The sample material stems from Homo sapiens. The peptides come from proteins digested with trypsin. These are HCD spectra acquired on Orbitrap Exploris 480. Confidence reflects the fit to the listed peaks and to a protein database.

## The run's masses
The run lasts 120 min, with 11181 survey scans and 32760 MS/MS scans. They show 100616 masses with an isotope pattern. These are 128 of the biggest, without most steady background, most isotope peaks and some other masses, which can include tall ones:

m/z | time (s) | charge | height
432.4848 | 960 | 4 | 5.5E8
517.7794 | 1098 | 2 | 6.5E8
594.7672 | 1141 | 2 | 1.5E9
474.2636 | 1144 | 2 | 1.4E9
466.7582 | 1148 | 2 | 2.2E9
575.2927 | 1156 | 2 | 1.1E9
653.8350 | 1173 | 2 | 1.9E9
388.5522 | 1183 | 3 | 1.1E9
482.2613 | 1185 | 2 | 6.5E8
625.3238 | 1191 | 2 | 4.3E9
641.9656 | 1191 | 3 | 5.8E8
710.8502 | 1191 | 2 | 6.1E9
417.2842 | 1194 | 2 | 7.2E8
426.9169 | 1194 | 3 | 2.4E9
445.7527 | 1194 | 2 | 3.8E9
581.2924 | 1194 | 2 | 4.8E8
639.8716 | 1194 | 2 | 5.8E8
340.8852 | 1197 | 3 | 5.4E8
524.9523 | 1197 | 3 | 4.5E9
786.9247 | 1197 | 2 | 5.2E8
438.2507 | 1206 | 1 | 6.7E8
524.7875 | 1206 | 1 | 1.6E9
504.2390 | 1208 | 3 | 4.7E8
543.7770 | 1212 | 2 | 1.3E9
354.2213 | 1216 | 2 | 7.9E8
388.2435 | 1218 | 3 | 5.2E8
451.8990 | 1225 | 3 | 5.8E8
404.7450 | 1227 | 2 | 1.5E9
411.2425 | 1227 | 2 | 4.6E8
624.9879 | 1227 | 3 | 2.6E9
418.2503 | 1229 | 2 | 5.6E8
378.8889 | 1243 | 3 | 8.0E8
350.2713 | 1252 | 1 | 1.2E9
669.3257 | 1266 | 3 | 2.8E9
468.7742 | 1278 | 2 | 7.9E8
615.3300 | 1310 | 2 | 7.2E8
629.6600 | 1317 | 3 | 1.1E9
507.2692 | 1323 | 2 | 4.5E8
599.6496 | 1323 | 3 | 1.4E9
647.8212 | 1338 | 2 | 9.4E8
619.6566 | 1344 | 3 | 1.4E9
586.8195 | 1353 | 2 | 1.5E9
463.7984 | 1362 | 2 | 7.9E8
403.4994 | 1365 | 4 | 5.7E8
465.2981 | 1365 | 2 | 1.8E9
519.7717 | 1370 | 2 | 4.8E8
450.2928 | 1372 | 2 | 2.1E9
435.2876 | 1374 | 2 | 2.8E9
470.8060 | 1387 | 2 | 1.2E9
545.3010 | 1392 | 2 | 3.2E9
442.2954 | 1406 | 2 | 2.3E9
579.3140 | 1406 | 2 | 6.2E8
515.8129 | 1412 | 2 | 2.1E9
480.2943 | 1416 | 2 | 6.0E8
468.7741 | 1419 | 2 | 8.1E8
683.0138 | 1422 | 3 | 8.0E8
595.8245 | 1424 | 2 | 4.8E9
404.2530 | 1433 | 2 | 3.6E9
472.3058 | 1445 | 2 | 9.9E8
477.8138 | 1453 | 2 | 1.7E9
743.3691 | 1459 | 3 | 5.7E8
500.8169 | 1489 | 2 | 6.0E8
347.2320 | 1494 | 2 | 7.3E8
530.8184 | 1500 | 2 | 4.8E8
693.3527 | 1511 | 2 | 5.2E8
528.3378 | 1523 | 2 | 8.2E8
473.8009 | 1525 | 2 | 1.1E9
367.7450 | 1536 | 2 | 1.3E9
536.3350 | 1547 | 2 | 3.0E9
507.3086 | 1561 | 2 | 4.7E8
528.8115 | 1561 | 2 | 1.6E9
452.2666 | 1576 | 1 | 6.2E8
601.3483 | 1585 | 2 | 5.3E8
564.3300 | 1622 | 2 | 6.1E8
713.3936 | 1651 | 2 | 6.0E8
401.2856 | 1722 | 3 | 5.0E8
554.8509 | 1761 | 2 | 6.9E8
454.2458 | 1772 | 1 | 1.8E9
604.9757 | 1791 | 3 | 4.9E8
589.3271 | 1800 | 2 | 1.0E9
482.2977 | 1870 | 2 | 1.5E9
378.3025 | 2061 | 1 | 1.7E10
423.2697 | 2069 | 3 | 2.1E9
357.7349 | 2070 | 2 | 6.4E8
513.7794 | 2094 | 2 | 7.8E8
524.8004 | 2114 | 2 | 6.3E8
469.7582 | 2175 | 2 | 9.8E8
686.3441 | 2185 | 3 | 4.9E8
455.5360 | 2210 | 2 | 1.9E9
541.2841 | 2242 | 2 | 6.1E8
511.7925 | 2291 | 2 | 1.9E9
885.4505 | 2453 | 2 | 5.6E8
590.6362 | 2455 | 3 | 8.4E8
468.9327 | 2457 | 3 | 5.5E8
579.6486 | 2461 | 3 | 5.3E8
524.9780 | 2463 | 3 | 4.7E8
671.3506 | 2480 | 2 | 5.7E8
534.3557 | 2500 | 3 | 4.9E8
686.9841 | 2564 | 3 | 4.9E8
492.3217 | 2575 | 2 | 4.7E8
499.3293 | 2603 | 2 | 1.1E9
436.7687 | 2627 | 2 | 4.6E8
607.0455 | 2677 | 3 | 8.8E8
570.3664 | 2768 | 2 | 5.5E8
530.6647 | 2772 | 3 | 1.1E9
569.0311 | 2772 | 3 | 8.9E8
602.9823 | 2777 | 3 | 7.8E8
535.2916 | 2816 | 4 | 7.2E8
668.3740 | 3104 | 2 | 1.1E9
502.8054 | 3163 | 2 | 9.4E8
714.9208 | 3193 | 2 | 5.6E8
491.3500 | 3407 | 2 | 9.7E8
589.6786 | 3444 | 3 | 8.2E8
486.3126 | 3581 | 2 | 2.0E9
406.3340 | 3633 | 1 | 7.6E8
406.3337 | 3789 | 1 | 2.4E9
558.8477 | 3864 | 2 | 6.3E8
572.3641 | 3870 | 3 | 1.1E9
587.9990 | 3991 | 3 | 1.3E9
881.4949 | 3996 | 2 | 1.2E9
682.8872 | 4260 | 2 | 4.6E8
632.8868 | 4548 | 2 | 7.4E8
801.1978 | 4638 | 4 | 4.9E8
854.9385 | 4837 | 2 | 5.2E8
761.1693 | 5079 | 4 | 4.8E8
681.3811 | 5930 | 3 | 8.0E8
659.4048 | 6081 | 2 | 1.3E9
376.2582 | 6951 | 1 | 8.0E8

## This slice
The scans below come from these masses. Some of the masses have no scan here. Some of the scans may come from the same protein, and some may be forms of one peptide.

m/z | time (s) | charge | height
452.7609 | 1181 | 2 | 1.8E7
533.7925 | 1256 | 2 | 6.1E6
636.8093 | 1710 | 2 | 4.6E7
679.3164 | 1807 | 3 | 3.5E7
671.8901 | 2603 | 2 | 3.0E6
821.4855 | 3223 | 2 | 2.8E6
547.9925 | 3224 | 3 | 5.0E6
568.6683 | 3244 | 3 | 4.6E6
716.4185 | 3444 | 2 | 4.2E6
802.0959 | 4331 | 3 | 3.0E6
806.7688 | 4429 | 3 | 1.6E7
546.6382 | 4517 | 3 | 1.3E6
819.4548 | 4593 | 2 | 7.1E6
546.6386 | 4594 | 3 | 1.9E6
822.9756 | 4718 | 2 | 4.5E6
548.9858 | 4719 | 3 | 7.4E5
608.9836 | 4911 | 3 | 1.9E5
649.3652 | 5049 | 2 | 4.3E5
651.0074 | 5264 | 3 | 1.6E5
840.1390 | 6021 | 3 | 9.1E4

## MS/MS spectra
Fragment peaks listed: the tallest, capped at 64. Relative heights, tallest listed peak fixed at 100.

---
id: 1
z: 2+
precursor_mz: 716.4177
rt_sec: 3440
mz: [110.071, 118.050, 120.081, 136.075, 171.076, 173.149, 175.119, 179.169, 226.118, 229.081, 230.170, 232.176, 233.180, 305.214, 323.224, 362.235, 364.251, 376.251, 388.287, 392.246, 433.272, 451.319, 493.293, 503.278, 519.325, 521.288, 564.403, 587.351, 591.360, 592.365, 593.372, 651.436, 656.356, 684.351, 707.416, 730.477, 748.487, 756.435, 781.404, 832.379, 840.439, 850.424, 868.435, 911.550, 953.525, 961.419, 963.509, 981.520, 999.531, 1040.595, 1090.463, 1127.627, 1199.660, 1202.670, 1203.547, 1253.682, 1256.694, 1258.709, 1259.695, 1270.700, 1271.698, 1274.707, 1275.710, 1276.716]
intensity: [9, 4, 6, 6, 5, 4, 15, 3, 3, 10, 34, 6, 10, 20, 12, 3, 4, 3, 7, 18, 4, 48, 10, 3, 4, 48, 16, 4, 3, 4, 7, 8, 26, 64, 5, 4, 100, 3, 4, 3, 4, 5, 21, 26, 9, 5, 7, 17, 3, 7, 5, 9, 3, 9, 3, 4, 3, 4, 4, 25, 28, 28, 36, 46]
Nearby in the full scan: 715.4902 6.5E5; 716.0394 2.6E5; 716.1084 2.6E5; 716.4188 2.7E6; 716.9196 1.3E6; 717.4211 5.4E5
Best match: (tmtpro)-SEYPSIK(tmtpro)
Confidence in the match: 0.99
Close rivals: none found
From: NPC intracellular cholesterol transporter 2 (NPC2, P61916)
Fragment assignments: immonium Y (136.075), cleaved tag (305.214), a1 (364.251), b1 (392.246), y1 (451.319), a2 (493.293), b2-H2O (503.278), b2 (521.288), y2 (564.403), y3 (651.436), a3 (656.356), b3 (684.351), p-H2O++ (707.416), y4-H2O (730.477), y4 (748.487), b4 (781.404), a5 (840.439), b5-H2O (850.424), b5 (868.435), y5 (911.550), a6 (953.525), b6-H2O (963.509), b6 (981.520), y6 (1040.595)

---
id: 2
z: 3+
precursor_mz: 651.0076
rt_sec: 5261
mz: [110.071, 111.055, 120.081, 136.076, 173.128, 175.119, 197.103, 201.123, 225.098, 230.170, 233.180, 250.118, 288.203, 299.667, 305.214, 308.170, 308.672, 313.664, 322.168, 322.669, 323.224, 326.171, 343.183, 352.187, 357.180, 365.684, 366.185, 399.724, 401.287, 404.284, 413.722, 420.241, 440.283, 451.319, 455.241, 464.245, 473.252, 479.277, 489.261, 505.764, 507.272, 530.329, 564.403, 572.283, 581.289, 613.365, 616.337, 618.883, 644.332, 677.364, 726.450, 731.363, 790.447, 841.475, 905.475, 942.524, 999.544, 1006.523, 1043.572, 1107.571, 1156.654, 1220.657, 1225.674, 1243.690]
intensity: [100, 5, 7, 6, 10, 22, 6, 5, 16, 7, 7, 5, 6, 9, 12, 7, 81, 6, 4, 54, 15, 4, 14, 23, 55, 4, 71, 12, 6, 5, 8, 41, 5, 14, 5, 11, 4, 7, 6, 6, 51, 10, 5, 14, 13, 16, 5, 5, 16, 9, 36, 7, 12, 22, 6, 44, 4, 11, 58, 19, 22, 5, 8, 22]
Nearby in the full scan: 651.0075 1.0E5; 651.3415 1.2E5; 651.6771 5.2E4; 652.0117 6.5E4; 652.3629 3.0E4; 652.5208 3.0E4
Best match: (tmtpro)-DSHSLTTN(deam)IM(ox)EILR
Confidence in the match: 0.99
Close rivals: none found
From: Fibrinogen alpha chain (FGA, P02671)
Fragment assignments: immonium H (110.071), internal SL-CO (173.128), y1 (175.119), internal SH-CO (197.103), internal SL (201.123), internal SH (225.098), y2 (288.203), cleaved tag (305.214), b3-H2O++ (313.664), b3++ (322.669), b4-H2O++ (357.180), b4++ (366.185), y3 (401.287), b5-H2O++ (413.722), b1 (420.241), b6-H2O++ (464.245), b6++ (473.252), a2 (479.277), b2-H2O (489.261), b2 (507.272), y4 (530.329), b8-H2O++ (572.283), b8++ (581.289), y5-CH4SO (613.365), a3 (616.337), b3 (644.332), y5 (677.364), y6-CH4SO (726.450), b4 (731.363), y6 (790.447), y7-CH4SO (841.475), y7 (905.475), y8-CH4SO (942.524), y8 (1006.523), y9-CH4SO (1043.572), y9 (1107.571), y10-CH4SO (1156.654), y10 (1220.657), y11-CH4SO (1243.690)

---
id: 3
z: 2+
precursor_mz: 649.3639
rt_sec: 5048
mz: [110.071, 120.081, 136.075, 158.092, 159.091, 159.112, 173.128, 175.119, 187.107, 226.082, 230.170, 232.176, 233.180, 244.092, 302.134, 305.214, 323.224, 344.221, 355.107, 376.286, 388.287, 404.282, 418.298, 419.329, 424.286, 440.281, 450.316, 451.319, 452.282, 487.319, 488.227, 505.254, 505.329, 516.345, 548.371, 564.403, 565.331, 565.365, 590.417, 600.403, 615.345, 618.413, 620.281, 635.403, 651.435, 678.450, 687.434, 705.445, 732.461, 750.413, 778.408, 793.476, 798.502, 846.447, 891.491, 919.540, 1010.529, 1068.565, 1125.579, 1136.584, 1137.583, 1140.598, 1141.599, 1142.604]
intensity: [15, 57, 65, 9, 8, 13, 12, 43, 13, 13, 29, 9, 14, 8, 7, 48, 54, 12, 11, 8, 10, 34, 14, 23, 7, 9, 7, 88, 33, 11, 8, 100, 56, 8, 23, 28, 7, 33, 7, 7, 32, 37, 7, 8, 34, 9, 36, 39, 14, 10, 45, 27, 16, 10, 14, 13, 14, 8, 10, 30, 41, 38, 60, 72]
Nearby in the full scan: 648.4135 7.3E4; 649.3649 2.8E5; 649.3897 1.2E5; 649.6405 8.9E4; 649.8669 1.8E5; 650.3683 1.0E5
Best match: (tmtpro)-FLLDC(cam)GIR
Confidence in the match: 0.99
Close rivals: none found
From: Myosin light chain kinase, smooth muscle (MYLK, Q15746)
Fragment assignments: immonium F (120.081), y1-NH3 (158.092), y1 (175.119), y5-NH3++ (302.134), cleaved tag (305.214), a1 (424.286), b1 (452.282), y4-NH3 (488.227), y4 (505.254), b2 (565.365), y5 (620.281), b3 (678.450), b4 (793.476), y7 (846.447), b6 (1010.529)

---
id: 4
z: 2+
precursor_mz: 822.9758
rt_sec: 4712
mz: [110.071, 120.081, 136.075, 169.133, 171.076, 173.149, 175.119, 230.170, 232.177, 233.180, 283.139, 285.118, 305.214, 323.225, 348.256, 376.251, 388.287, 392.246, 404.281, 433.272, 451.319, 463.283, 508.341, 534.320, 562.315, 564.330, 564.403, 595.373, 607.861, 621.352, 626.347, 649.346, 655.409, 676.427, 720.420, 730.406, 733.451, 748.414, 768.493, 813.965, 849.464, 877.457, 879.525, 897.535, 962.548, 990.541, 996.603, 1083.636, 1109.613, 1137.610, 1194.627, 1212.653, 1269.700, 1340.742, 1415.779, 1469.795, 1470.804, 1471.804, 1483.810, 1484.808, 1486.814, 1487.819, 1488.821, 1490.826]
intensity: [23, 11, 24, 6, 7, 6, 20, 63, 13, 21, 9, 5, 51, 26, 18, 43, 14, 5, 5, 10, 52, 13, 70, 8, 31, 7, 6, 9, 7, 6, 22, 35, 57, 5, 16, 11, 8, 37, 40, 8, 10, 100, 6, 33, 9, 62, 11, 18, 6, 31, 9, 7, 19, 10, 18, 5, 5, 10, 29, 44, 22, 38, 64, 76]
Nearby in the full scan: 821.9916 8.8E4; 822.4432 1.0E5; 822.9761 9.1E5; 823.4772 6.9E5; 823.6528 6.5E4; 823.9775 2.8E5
Best match: (tmtpro)-AGESVELFGK(tmtpro)
Confidence in the match: 0.99
Close rivals: none found
From: Myosin light chain kinase, smooth muscle (MYLK, Q15746)
Fragment assignments: immonium F (120.081), cleaved tag (305.214), a1 (348.256), b1 (376.251), b2 (433.272), y1 (451.319), y2 (508.341), a3 (534.320), b3 (562.315), a4 (621.352), y9-H2O++ (626.347), b4 (649.346), y3 (655.409), a5 (720.420), b5-H2O (730.406), b5 (748.414), y4 (768.493), p-H2O++ (813.965), a6 (849.464), b6 (877.457), y5-H2O (879.525), y5 (897.535), a7 (962.548), b7 (990.541), y6 (996.603), y7 (1083.636), a8 (1109.613), b8 (1137.610), b9 (1194.627), y9 (1269.700)

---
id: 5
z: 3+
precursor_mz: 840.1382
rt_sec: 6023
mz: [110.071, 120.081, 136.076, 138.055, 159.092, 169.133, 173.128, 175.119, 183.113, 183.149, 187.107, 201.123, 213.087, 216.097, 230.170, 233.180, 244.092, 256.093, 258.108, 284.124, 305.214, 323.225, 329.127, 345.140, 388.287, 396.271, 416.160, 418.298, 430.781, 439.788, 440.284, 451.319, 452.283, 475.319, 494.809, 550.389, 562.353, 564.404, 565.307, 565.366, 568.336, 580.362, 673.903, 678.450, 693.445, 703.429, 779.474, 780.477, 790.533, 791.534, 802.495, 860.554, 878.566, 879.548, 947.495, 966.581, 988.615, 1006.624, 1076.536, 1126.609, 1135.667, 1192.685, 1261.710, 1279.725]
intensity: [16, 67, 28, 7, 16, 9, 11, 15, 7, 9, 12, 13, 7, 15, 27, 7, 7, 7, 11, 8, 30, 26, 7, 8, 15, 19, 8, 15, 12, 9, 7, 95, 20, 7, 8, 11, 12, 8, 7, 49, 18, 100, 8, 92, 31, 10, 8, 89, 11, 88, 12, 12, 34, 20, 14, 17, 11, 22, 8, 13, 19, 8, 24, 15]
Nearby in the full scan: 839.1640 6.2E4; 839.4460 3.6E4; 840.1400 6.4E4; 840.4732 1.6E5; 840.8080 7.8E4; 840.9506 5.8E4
Best match: (tmtpro)-FIILSQEGSLC(cam)SVSIEK(tmtpro)
Confidence in the match: 0.99
Close rivals: none found
From: Myosin light chain kinase, smooth muscle (MYLK, Q15746)
Fragment assignments: immonium F (120.081), internal LS-CO (173.128), internal LS-H2O (183.113), internal SV (187.107), internal LS (201.123), internal SQ (216.097), internal QE (258.108), cleaved tag (305.214), internal SQE (345.140), y1 (451.319), b1 (452.283), y2-H2O (562.353), b2 (565.366), y2 (580.362), b3 (678.450), y3 (693.445), y4 (780.477), b4 (791.534), b5-H2O (860.554), b5 (878.566), y5 (879.548), y6 (966.581), b6-H2O (988.615), b6 (1006.624), y7 (1126.609), b7 (1135.667), b8 (1192.685), b9-H2O (1261.710), b9 (1279.725)

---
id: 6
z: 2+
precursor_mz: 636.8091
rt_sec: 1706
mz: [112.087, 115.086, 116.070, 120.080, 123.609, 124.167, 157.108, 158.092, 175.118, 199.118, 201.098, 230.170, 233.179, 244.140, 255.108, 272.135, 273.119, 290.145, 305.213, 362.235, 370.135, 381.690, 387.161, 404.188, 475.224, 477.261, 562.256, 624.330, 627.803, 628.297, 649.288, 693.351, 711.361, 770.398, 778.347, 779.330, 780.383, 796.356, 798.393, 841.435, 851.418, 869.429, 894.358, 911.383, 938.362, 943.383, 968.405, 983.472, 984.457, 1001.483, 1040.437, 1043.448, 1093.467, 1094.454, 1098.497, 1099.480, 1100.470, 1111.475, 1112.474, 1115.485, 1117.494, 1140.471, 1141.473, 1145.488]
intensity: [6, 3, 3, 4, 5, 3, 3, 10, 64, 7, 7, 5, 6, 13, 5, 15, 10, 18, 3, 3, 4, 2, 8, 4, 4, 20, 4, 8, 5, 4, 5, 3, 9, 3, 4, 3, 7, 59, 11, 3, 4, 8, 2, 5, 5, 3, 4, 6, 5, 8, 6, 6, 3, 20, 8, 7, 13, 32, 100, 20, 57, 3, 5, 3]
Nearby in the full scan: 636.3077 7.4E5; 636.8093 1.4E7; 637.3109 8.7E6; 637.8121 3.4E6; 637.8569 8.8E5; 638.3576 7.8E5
Best match: (tmtpro)-GDFSSANN(deam)R
Confidence in the match: 0.99
Close rivals: none found
From: Fibrinogen alpha chain (FGA, P02671)
Fragment assignments: immonium R-NH3 (112.087), immonium F (120.080), y1-H2O (157.108), y1-NH3 (158.092), y1 (175.118), y2-H2O (272.135), y2-NH3 (273.119), y2 (290.145), cleaved tag (305.213), b1 (362.235), y3-NH3 (387.161), y3 (404.188), y4 (475.224), b2 (477.261), y5 (562.256), b3 (624.330), p-H2O++ (627.803), p-NH3++ (628.297), y6 (649.288), b4-H2O (693.351), b4 (711.361), a5 (770.398), y7-H2O (778.347), y7-NH3 (779.330), b5-H2O (780.383), y7 (796.356), b5 (798.393), a6 (841.435), b6-H2O (851.418), b6 (869.429), y8-NH3 (894.358), y8 (911.383), b7 (983.472), b8 (1098.497)

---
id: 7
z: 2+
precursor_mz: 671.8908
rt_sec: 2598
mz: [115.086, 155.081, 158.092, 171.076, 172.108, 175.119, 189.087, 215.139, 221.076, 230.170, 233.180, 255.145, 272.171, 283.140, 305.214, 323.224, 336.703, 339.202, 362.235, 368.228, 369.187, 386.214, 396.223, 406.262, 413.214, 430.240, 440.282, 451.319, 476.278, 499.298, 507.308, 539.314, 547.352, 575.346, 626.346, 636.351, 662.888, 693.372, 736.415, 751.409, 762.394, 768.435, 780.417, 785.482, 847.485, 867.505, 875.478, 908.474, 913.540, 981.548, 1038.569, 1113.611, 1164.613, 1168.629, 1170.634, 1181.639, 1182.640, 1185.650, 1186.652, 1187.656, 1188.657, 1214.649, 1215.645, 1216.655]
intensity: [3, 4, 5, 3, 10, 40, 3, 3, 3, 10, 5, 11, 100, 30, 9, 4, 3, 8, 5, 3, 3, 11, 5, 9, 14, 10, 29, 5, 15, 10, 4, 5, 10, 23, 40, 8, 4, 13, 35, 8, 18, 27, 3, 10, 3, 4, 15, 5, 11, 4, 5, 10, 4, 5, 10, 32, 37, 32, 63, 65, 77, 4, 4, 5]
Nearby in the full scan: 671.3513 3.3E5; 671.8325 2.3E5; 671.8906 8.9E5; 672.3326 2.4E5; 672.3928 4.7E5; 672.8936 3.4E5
Best match: (tmtpro)-GNVPLQPSAR
Confidence in the match: 0.99
Close rivals: none found
From: Myosin light chain kinase, smooth muscle (MYLK, Q15746)
Fragment assignments: y1-NH3 (158.092), y1 (175.119), cleaved tag (305.214), b1 (362.235), y4-NH3 (413.214), y4 (430.240), b2 (476.278), a3 (547.352), b3 (575.346), p-H2O++ (662.888), y7-NH3 (751.409), y7 (768.435), b5 (785.482), y8 (867.505), b6 (913.540), y9 (981.548)

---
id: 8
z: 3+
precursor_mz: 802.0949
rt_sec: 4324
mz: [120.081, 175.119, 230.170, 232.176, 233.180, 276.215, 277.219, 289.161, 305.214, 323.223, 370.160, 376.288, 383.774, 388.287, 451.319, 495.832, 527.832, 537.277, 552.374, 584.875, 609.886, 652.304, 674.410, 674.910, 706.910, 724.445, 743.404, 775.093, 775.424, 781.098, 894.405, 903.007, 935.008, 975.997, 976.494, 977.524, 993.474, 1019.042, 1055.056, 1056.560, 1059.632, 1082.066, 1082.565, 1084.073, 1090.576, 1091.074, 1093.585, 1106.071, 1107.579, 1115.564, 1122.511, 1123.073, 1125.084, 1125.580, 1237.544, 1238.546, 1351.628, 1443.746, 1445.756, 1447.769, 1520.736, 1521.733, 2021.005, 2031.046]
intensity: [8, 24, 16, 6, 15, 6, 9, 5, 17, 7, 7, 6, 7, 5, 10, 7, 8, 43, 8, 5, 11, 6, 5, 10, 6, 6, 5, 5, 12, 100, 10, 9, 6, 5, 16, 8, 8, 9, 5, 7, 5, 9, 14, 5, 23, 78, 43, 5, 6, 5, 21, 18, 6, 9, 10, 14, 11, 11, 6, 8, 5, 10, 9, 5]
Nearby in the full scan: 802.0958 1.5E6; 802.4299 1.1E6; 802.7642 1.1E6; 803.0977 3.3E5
Best match: (tmtpro)-M(ox)K(tmtpro)GLIDEVNQDFTNR
Confidence in the match: 0.99
Close rivals: none found
From: Fibrinogen alpha chain (FGA, P02671)
Fragment assignments: immonium F (120.081), y1 (175.119), y2 (289.161), cleaved tag (305.214), b4++ (527.832), y4 (537.277), y5 (652.304), y7 (894.405), y8 (993.474), y9 (1122.511), y10 (1237.544), y10 13C (1238.546), y13 (1520.736), y13 13C (1521.733)

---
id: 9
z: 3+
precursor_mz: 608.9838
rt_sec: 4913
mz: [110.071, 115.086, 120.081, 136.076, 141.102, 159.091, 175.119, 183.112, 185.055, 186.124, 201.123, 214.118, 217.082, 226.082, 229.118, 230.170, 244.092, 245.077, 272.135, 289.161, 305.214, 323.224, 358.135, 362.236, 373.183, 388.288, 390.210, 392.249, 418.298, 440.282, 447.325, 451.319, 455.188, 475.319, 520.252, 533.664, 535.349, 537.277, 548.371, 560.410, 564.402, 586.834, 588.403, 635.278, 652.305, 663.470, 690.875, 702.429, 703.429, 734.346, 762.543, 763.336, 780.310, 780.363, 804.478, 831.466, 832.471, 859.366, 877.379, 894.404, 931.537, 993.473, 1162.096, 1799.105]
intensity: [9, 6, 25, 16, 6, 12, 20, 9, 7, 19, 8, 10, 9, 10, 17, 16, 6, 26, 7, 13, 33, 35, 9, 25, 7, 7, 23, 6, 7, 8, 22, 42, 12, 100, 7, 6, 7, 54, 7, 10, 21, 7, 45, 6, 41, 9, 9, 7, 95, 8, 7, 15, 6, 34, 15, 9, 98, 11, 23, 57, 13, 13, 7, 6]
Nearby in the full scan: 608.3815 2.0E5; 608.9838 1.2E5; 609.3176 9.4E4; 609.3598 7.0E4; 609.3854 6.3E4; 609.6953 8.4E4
Relative to scan 8, the neutral mass is about 579.33 Da lighter. Recurring here: that scan's y1, y2, y4, y5, y7 and y8.
Best match: (tmtpro)-GLIDEVNQDFTNR
Confidence in the match: 0.99
Close rivals: none found
From: Fibrinogen alpha chain (FGA, P02671)
Fragment assignments: immonium F (120.081), y1 (175.119), internal VN-CO (186.124), internal ID-CO (201.123), internal VN (214.118), internal DE-CO (217.082), internal ID (229.118), internal QD (244.092), internal DE (245.077), y2-NH3 (272.135), y2 (289.161), cleaved tag (305.214), internal NQD (358.135), b1 (362.236), y3-NH3 (373.183), y3 (390.210), a2 (447.325), b2 (475.319), y4-NH3 (520.252), y4 (537.277), a3 (560.410), b3 (588.403), y5-NH3 (635.278), y5 (652.305), b4 (703.429), y6-NH3 (763.336), y6 (780.363), a5 (804.478), b5 (832.471), y7-NH3 (877.379), y7 (894.404), b6 (931.537), y8 (993.473)

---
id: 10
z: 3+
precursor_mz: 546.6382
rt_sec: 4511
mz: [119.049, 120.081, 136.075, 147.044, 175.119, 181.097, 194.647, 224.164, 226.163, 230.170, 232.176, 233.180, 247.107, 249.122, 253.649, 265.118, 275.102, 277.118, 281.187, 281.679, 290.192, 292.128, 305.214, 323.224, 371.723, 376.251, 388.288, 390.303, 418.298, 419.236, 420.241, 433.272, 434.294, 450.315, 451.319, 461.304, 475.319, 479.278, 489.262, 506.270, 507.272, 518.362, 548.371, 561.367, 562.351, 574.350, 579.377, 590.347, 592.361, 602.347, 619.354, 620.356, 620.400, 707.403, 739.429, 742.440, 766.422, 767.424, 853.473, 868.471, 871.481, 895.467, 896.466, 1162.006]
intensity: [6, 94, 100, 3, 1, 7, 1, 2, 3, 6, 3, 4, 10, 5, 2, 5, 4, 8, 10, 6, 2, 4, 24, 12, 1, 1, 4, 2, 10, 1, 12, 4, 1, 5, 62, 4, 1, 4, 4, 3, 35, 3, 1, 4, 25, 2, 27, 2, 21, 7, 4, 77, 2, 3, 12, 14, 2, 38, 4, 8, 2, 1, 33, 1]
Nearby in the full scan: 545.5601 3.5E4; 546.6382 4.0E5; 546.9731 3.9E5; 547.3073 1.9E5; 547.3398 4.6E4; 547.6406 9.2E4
Best match: (tmtpro)-N(deam)SLFEYQK(tmtpro)
Confidence in the match: 0.99
Close rivals: none found
From: Fibrinogen alpha chain (FGA, P02671)
Fragment assignments: immonium F (120.081), immonium Y (136.075), y1++ (226.163), internal FE-CO (249.122), internal FE (277.118), y2-NH3++ (281.679), y2++ (290.192), internal YQ (292.128), cleaved tag (305.214), y3++ (371.723), b1 (420.241), y1-NH3 (434.294), y1 (451.319), a2 (479.278), b2-H2O (489.262), b2 (507.272), y2-H2O (561.367), y2-NH3 (562.351), y2 (579.377), a3 (592.361), b3-H2O (602.347), b3 (620.356), a4 (739.429), y3 (742.440), b4 (767.424), y4-H2O (853.473), a5 (868.471), y4 (871.481), b5 (896.466)

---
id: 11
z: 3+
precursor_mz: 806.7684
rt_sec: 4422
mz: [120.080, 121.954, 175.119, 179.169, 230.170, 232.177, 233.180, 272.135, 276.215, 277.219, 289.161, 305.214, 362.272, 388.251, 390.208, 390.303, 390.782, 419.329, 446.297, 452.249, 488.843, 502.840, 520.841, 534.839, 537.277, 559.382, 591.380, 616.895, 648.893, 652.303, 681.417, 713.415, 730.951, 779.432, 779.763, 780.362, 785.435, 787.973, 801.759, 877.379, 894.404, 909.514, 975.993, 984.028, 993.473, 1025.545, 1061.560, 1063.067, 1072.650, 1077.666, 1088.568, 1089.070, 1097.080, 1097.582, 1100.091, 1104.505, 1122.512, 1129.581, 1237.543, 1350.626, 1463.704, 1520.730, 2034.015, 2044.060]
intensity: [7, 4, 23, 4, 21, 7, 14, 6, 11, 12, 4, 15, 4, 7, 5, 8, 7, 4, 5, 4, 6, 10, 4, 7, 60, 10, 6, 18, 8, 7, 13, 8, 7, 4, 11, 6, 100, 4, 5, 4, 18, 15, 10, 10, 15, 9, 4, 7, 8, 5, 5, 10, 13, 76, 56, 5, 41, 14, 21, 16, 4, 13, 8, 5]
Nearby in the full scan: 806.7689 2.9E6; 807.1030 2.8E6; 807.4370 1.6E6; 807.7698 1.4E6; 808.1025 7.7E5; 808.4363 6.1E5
Best match: not identified

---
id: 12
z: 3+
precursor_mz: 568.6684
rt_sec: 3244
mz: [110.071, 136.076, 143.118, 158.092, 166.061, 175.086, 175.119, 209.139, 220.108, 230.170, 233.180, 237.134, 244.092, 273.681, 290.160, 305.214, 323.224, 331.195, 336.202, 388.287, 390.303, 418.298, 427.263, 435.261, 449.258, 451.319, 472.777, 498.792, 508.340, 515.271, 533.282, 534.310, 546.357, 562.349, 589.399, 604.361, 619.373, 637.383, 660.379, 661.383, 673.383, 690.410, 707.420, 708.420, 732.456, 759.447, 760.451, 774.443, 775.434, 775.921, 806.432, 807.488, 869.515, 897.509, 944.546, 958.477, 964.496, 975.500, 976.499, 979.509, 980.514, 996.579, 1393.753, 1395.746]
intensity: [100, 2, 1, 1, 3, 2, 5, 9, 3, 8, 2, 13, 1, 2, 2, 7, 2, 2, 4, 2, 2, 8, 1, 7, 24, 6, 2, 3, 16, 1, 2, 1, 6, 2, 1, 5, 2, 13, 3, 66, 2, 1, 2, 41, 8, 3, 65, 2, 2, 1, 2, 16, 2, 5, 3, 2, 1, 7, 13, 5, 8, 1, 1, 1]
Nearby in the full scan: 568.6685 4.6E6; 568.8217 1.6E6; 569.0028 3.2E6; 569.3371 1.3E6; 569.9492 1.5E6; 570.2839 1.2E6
Best match: (tmtpro)-LQDVHVAEGK(tmtpro)
Confidence in the match: 0.99
Close rivals: none found
From: Myosin light chain kinase, smooth muscle (MYLK, Q15746)
Fragment assignments: immonium H (110.071), internal VH-CO (209.139), internal VH (237.134), internal QD (244.092), cleaved tag (305.214), internal VHV (336.202), a1 (390.303), b1 (418.298), b5++ (449.258), y1 (451.319), y6++ (472.777), b6++ (498.792), y2 (508.340), b7++ (534.310), b2 (546.357), y3-H2O (619.373), y3 (637.383), b3 (661.383), y4-H2O (690.410), y4 (708.420), a4 (732.456), b4 (760.451), y5 (807.488), a5 (869.515), b5 (897.509), y6 (944.546), b6 (996.579)

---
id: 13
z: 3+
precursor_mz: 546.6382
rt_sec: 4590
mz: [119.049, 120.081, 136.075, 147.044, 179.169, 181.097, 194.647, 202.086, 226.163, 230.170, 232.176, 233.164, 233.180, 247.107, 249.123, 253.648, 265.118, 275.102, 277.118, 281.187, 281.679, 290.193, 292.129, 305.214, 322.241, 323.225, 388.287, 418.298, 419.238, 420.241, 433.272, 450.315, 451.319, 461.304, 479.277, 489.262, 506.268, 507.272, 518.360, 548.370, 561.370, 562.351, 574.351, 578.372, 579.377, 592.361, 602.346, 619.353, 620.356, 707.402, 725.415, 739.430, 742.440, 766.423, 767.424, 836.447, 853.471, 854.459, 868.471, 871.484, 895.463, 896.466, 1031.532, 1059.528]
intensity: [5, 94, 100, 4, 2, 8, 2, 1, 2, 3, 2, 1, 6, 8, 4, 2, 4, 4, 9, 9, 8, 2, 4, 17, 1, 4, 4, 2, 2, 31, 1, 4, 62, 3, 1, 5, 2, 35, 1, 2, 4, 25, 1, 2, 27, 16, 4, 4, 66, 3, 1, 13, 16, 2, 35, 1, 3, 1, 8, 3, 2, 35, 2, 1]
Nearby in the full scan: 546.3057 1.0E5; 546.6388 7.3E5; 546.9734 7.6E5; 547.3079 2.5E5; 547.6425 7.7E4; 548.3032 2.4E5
The same precursor as scan 10. The peaks in common include that scan's b4, b5, y1, y1++, y2, y2++, y3 and y4.
Best match: (tmtpro)-N(deam)SLFEYQK(tmtpro)
Confidence in the match: 0.99
Close rivals: none found
From: Fibrinogen alpha chain (FGA, P02671)
Fragment assignments: immonium F (120.081), immonium Y (136.075), y1++ (226.163), internal FE-CO (249.123), internal FE (277.118), y2-NH3++ (281.679), y2++ (290.193), internal YQ (292.129), cleaved tag (305.214), b1 (420.241), y1 (451.319), a2 (479.277), b2-H2O (489.262), b2 (507.272), y2-H2O (561.370), y2-NH3 (562.351), y2 (579.377), a3 (592.361), b3-H2O (602.346), b3 (620.356), y3-NH3 (725.415), a4 (739.430), y3 (742.440), b4 (767.424), y4-H2O (853.471), y4-NH3 (854.459), a5 (868.471), y4 (871.484), b5 (896.466), a6 (1031.532), b6 (1059.528)

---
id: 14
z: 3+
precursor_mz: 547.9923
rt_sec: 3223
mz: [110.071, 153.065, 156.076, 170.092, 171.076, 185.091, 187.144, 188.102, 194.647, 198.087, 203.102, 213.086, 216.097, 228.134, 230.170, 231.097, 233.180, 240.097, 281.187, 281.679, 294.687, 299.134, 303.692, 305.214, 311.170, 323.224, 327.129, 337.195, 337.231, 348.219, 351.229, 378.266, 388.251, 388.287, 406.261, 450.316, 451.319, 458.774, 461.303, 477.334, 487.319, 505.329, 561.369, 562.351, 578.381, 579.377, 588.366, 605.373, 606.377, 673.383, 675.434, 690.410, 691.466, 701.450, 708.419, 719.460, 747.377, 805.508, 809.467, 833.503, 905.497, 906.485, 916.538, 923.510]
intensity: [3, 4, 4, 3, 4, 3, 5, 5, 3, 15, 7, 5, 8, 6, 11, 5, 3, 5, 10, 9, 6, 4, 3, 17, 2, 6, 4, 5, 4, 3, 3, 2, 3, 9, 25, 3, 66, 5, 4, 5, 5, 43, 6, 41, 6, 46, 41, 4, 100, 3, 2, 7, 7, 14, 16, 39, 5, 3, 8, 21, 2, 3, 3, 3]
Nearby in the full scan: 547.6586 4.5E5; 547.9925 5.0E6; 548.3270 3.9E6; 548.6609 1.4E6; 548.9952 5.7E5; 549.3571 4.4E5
Best match: (tmtpro)-TVTINTEQK(tmtpro)
Confidence in the match: 0.99
Close rivals: none found
From: Myosin light chain kinase, smooth muscle (MYLK, Q15746)
Fragment assignments: internal NT-CO (188.102), internal NT-H2O (198.087), internal TE-CO (203.102), internal TE-H2O (213.086), internal NT (216.097), internal IN (228.134), internal TE (231.097), y2-NH3++ (281.679), cleaved tag (305.214), a1 (378.266), b1 (406.261), y1 (451.319), a2 (477.334), b2-H2O (487.319), b2 (505.329), y2-H2O (561.369), y2-NH3 (562.351), a3 (578.381), y2 (579.377), b3-H2O (588.366), b3 (606.377), y3-H2O (690.410), a4 (691.466), b4-H2O (701.450), y3 (708.419), b4 (719.460), a5 (805.508), y4 (809.467), b5 (833.503), y5-H2O (905.497), y5-NH3 (906.485), b6-H2O (916.538), y5 (923.510)

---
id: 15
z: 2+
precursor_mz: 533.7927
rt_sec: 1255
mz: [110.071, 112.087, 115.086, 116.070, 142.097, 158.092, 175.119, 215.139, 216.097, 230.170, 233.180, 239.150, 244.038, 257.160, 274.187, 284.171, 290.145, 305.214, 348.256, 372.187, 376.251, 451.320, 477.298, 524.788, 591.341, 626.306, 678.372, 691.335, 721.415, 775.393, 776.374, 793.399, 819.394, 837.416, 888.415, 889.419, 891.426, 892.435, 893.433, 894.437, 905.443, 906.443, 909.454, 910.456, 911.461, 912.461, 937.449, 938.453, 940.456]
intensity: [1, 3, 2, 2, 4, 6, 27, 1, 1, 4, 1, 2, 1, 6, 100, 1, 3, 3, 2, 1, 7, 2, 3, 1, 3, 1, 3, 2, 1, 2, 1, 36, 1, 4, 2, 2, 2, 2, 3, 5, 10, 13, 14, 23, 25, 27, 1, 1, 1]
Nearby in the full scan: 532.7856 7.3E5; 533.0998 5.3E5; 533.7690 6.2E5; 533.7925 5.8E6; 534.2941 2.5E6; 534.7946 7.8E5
Best match: (tmtpro)-ATNSDVR
Confidence in the match: 0.99
Close rivals: none found
From: Myosin light chain kinase, smooth muscle (MYLK, Q15746)
Fragment assignments: immonium R-NH3 (112.087), y1-NH3 (158.092), y1 (175.119), internal TN (216.097), y2-NH3 (257.160), y2 (274.187), cleaved tag (305.214), a1 (348.256), y3-NH3 (372.187), b1 (376.251), b2 (477.298), p-H2O++ (524.788), b3 (591.341), b4 (678.372), y6 (691.335), b5-H2O (775.393), b5-NH3 (776.374), b5 (793.399)

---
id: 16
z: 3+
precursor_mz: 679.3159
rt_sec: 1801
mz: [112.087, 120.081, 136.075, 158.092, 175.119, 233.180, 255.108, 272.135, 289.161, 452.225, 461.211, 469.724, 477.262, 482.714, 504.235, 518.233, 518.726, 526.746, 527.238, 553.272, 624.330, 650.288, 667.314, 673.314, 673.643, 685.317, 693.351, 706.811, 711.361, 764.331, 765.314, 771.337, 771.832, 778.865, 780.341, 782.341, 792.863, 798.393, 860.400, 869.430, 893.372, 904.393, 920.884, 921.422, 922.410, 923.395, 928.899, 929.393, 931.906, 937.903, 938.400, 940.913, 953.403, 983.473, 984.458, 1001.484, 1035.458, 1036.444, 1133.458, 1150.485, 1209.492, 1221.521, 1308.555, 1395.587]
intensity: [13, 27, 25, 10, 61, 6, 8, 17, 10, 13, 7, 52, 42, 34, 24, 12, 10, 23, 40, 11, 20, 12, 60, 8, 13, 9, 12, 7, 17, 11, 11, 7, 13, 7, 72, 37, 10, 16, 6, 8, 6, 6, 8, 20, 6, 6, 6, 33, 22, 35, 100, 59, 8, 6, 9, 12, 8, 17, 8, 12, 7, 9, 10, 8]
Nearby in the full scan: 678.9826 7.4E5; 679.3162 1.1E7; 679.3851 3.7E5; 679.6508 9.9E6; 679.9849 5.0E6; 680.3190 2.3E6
Compared with scan 6, the neutral mass is about 763.32 Da heavier. Shared peaks include that scan's b2, b3, b4, b5, b6 and y1.
Best match: (tmtpro)-GDFSSAN(deam)NRDNTYNR
Confidence in the match: 0.50
Close rivals: (tmtpro)-GDFSSANN(deam)RDNTYNR (0.50)
Same sequence; the site is what is uncertain.
From: Fibrinogen alpha chain (FGA, P02671)
Fragment assignments for the first candidate: immonium R-NH3 (112.087), immonium F (120.081), immonium Y (136.075), y1-NH3 (158.092), y1 (175.119), y2-NH3 (272.135), y2 (289.161), y3 (452.225), y7-NH3++ (461.211), y7++ (469.724), b2 (477.262), y8-NH3++ (518.233), y8++ (526.746), y4 (553.272), b3 (624.330), y5-NH3 (650.288), y5 (667.314), p-H2O+++ (673.314), p-NH3+++ (673.643), b10++ (685.317), b4-H2O (693.351), y12++ (706.811), b4 (711.361), y6-H2O (764.331), y6-NH3 (765.314), y13-H2O++ (771.337), y13-NH3++ (771.832), y13++ (780.341), y6 (782.341), b12++ (792.863), b5 (798.393), b6 (869.430), y7-NH3 (921.422), b14-H2O++ (922.410), b7 (984.458), y8-NH3 (1035.458), y9-NH3 (1150.485), y10-NH3 (1221.521), y11-NH3 (1308.555), y12-NH3 (1395.587)

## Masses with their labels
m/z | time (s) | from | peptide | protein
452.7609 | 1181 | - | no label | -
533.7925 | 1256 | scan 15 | (tmtpro)-ATNSDVR | MYLK
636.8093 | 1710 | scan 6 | (tmtpro)-GDFSSANN(deam)R | FGA
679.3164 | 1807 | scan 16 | (tmtpro)-GDFSSAN(deam)NRDNTYNR (site uncertain) | FGA
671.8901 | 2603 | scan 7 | (tmtpro)-GNVPLQPSAR | MYLK
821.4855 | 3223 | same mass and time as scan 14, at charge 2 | (tmtpro)-TVTINTEQK(tmtpro) | MYLK
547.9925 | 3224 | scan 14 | (tmtpro)-TVTINTEQK(tmtpro) | MYLK
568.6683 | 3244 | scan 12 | (tmtpro)-LQDVHVAEGK(tmtpro) | MYLK
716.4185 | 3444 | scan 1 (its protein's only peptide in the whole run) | (tmtpro)-SEYPSIK(tmtpro) | NPC2 (rests on one peptide)
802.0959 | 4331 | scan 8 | (tmtpro)-M(ox)K(tmtpro)GLIDEVNQDFTNR | FGA
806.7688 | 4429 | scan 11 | no label | -
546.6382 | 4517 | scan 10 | (tmtpro)-N(deam)SLFEYQK(tmtpro) | FGA
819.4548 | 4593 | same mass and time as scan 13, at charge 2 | (tmtpro)-N(deam)SLFEYQK(tmtpro) | FGA
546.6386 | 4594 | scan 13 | (tmtpro)-N(deam)SLFEYQK(tmtpro) | FGA
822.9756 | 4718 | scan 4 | (tmtpro)-AGESVELFGK(tmtpro) | MYLK
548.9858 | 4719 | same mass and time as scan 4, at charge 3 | (tmtpro)-AGESVELFGK(tmtpro) | MYLK
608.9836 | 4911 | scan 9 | (tmtpro)-GLIDEVNQDFTNR | FGA
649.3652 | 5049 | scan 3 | (tmtpro)-FLLDC(cam)GIR | MYLK
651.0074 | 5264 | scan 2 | (tmtpro)-DSHSLTTN(deam)IM(ox)EILR | FGA
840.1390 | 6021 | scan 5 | (tmtpro)-FIILSQEGSLC(cam)SVSIEK(tmtpro) | MYLK

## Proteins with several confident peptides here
- Scans 2, 6, 8, 9, 10, 13 and 16: 6 peptides of Fibrinogen alpha chain (FGA, P02671). These scans cover residues 70-84, 90-97 and 101-129 of its 866 residues.
- Scans 3, 4, 5, 7, 12, 14 and 15: 7 peptides of Myosin light chain kinase, smooth muscle (MYLK, Q15746). These scans cover residues 79-86, 197-206, 266-272, 1104-1113, 1143-1159, 1251-1260 and 1451-1459 of its 1914 residues.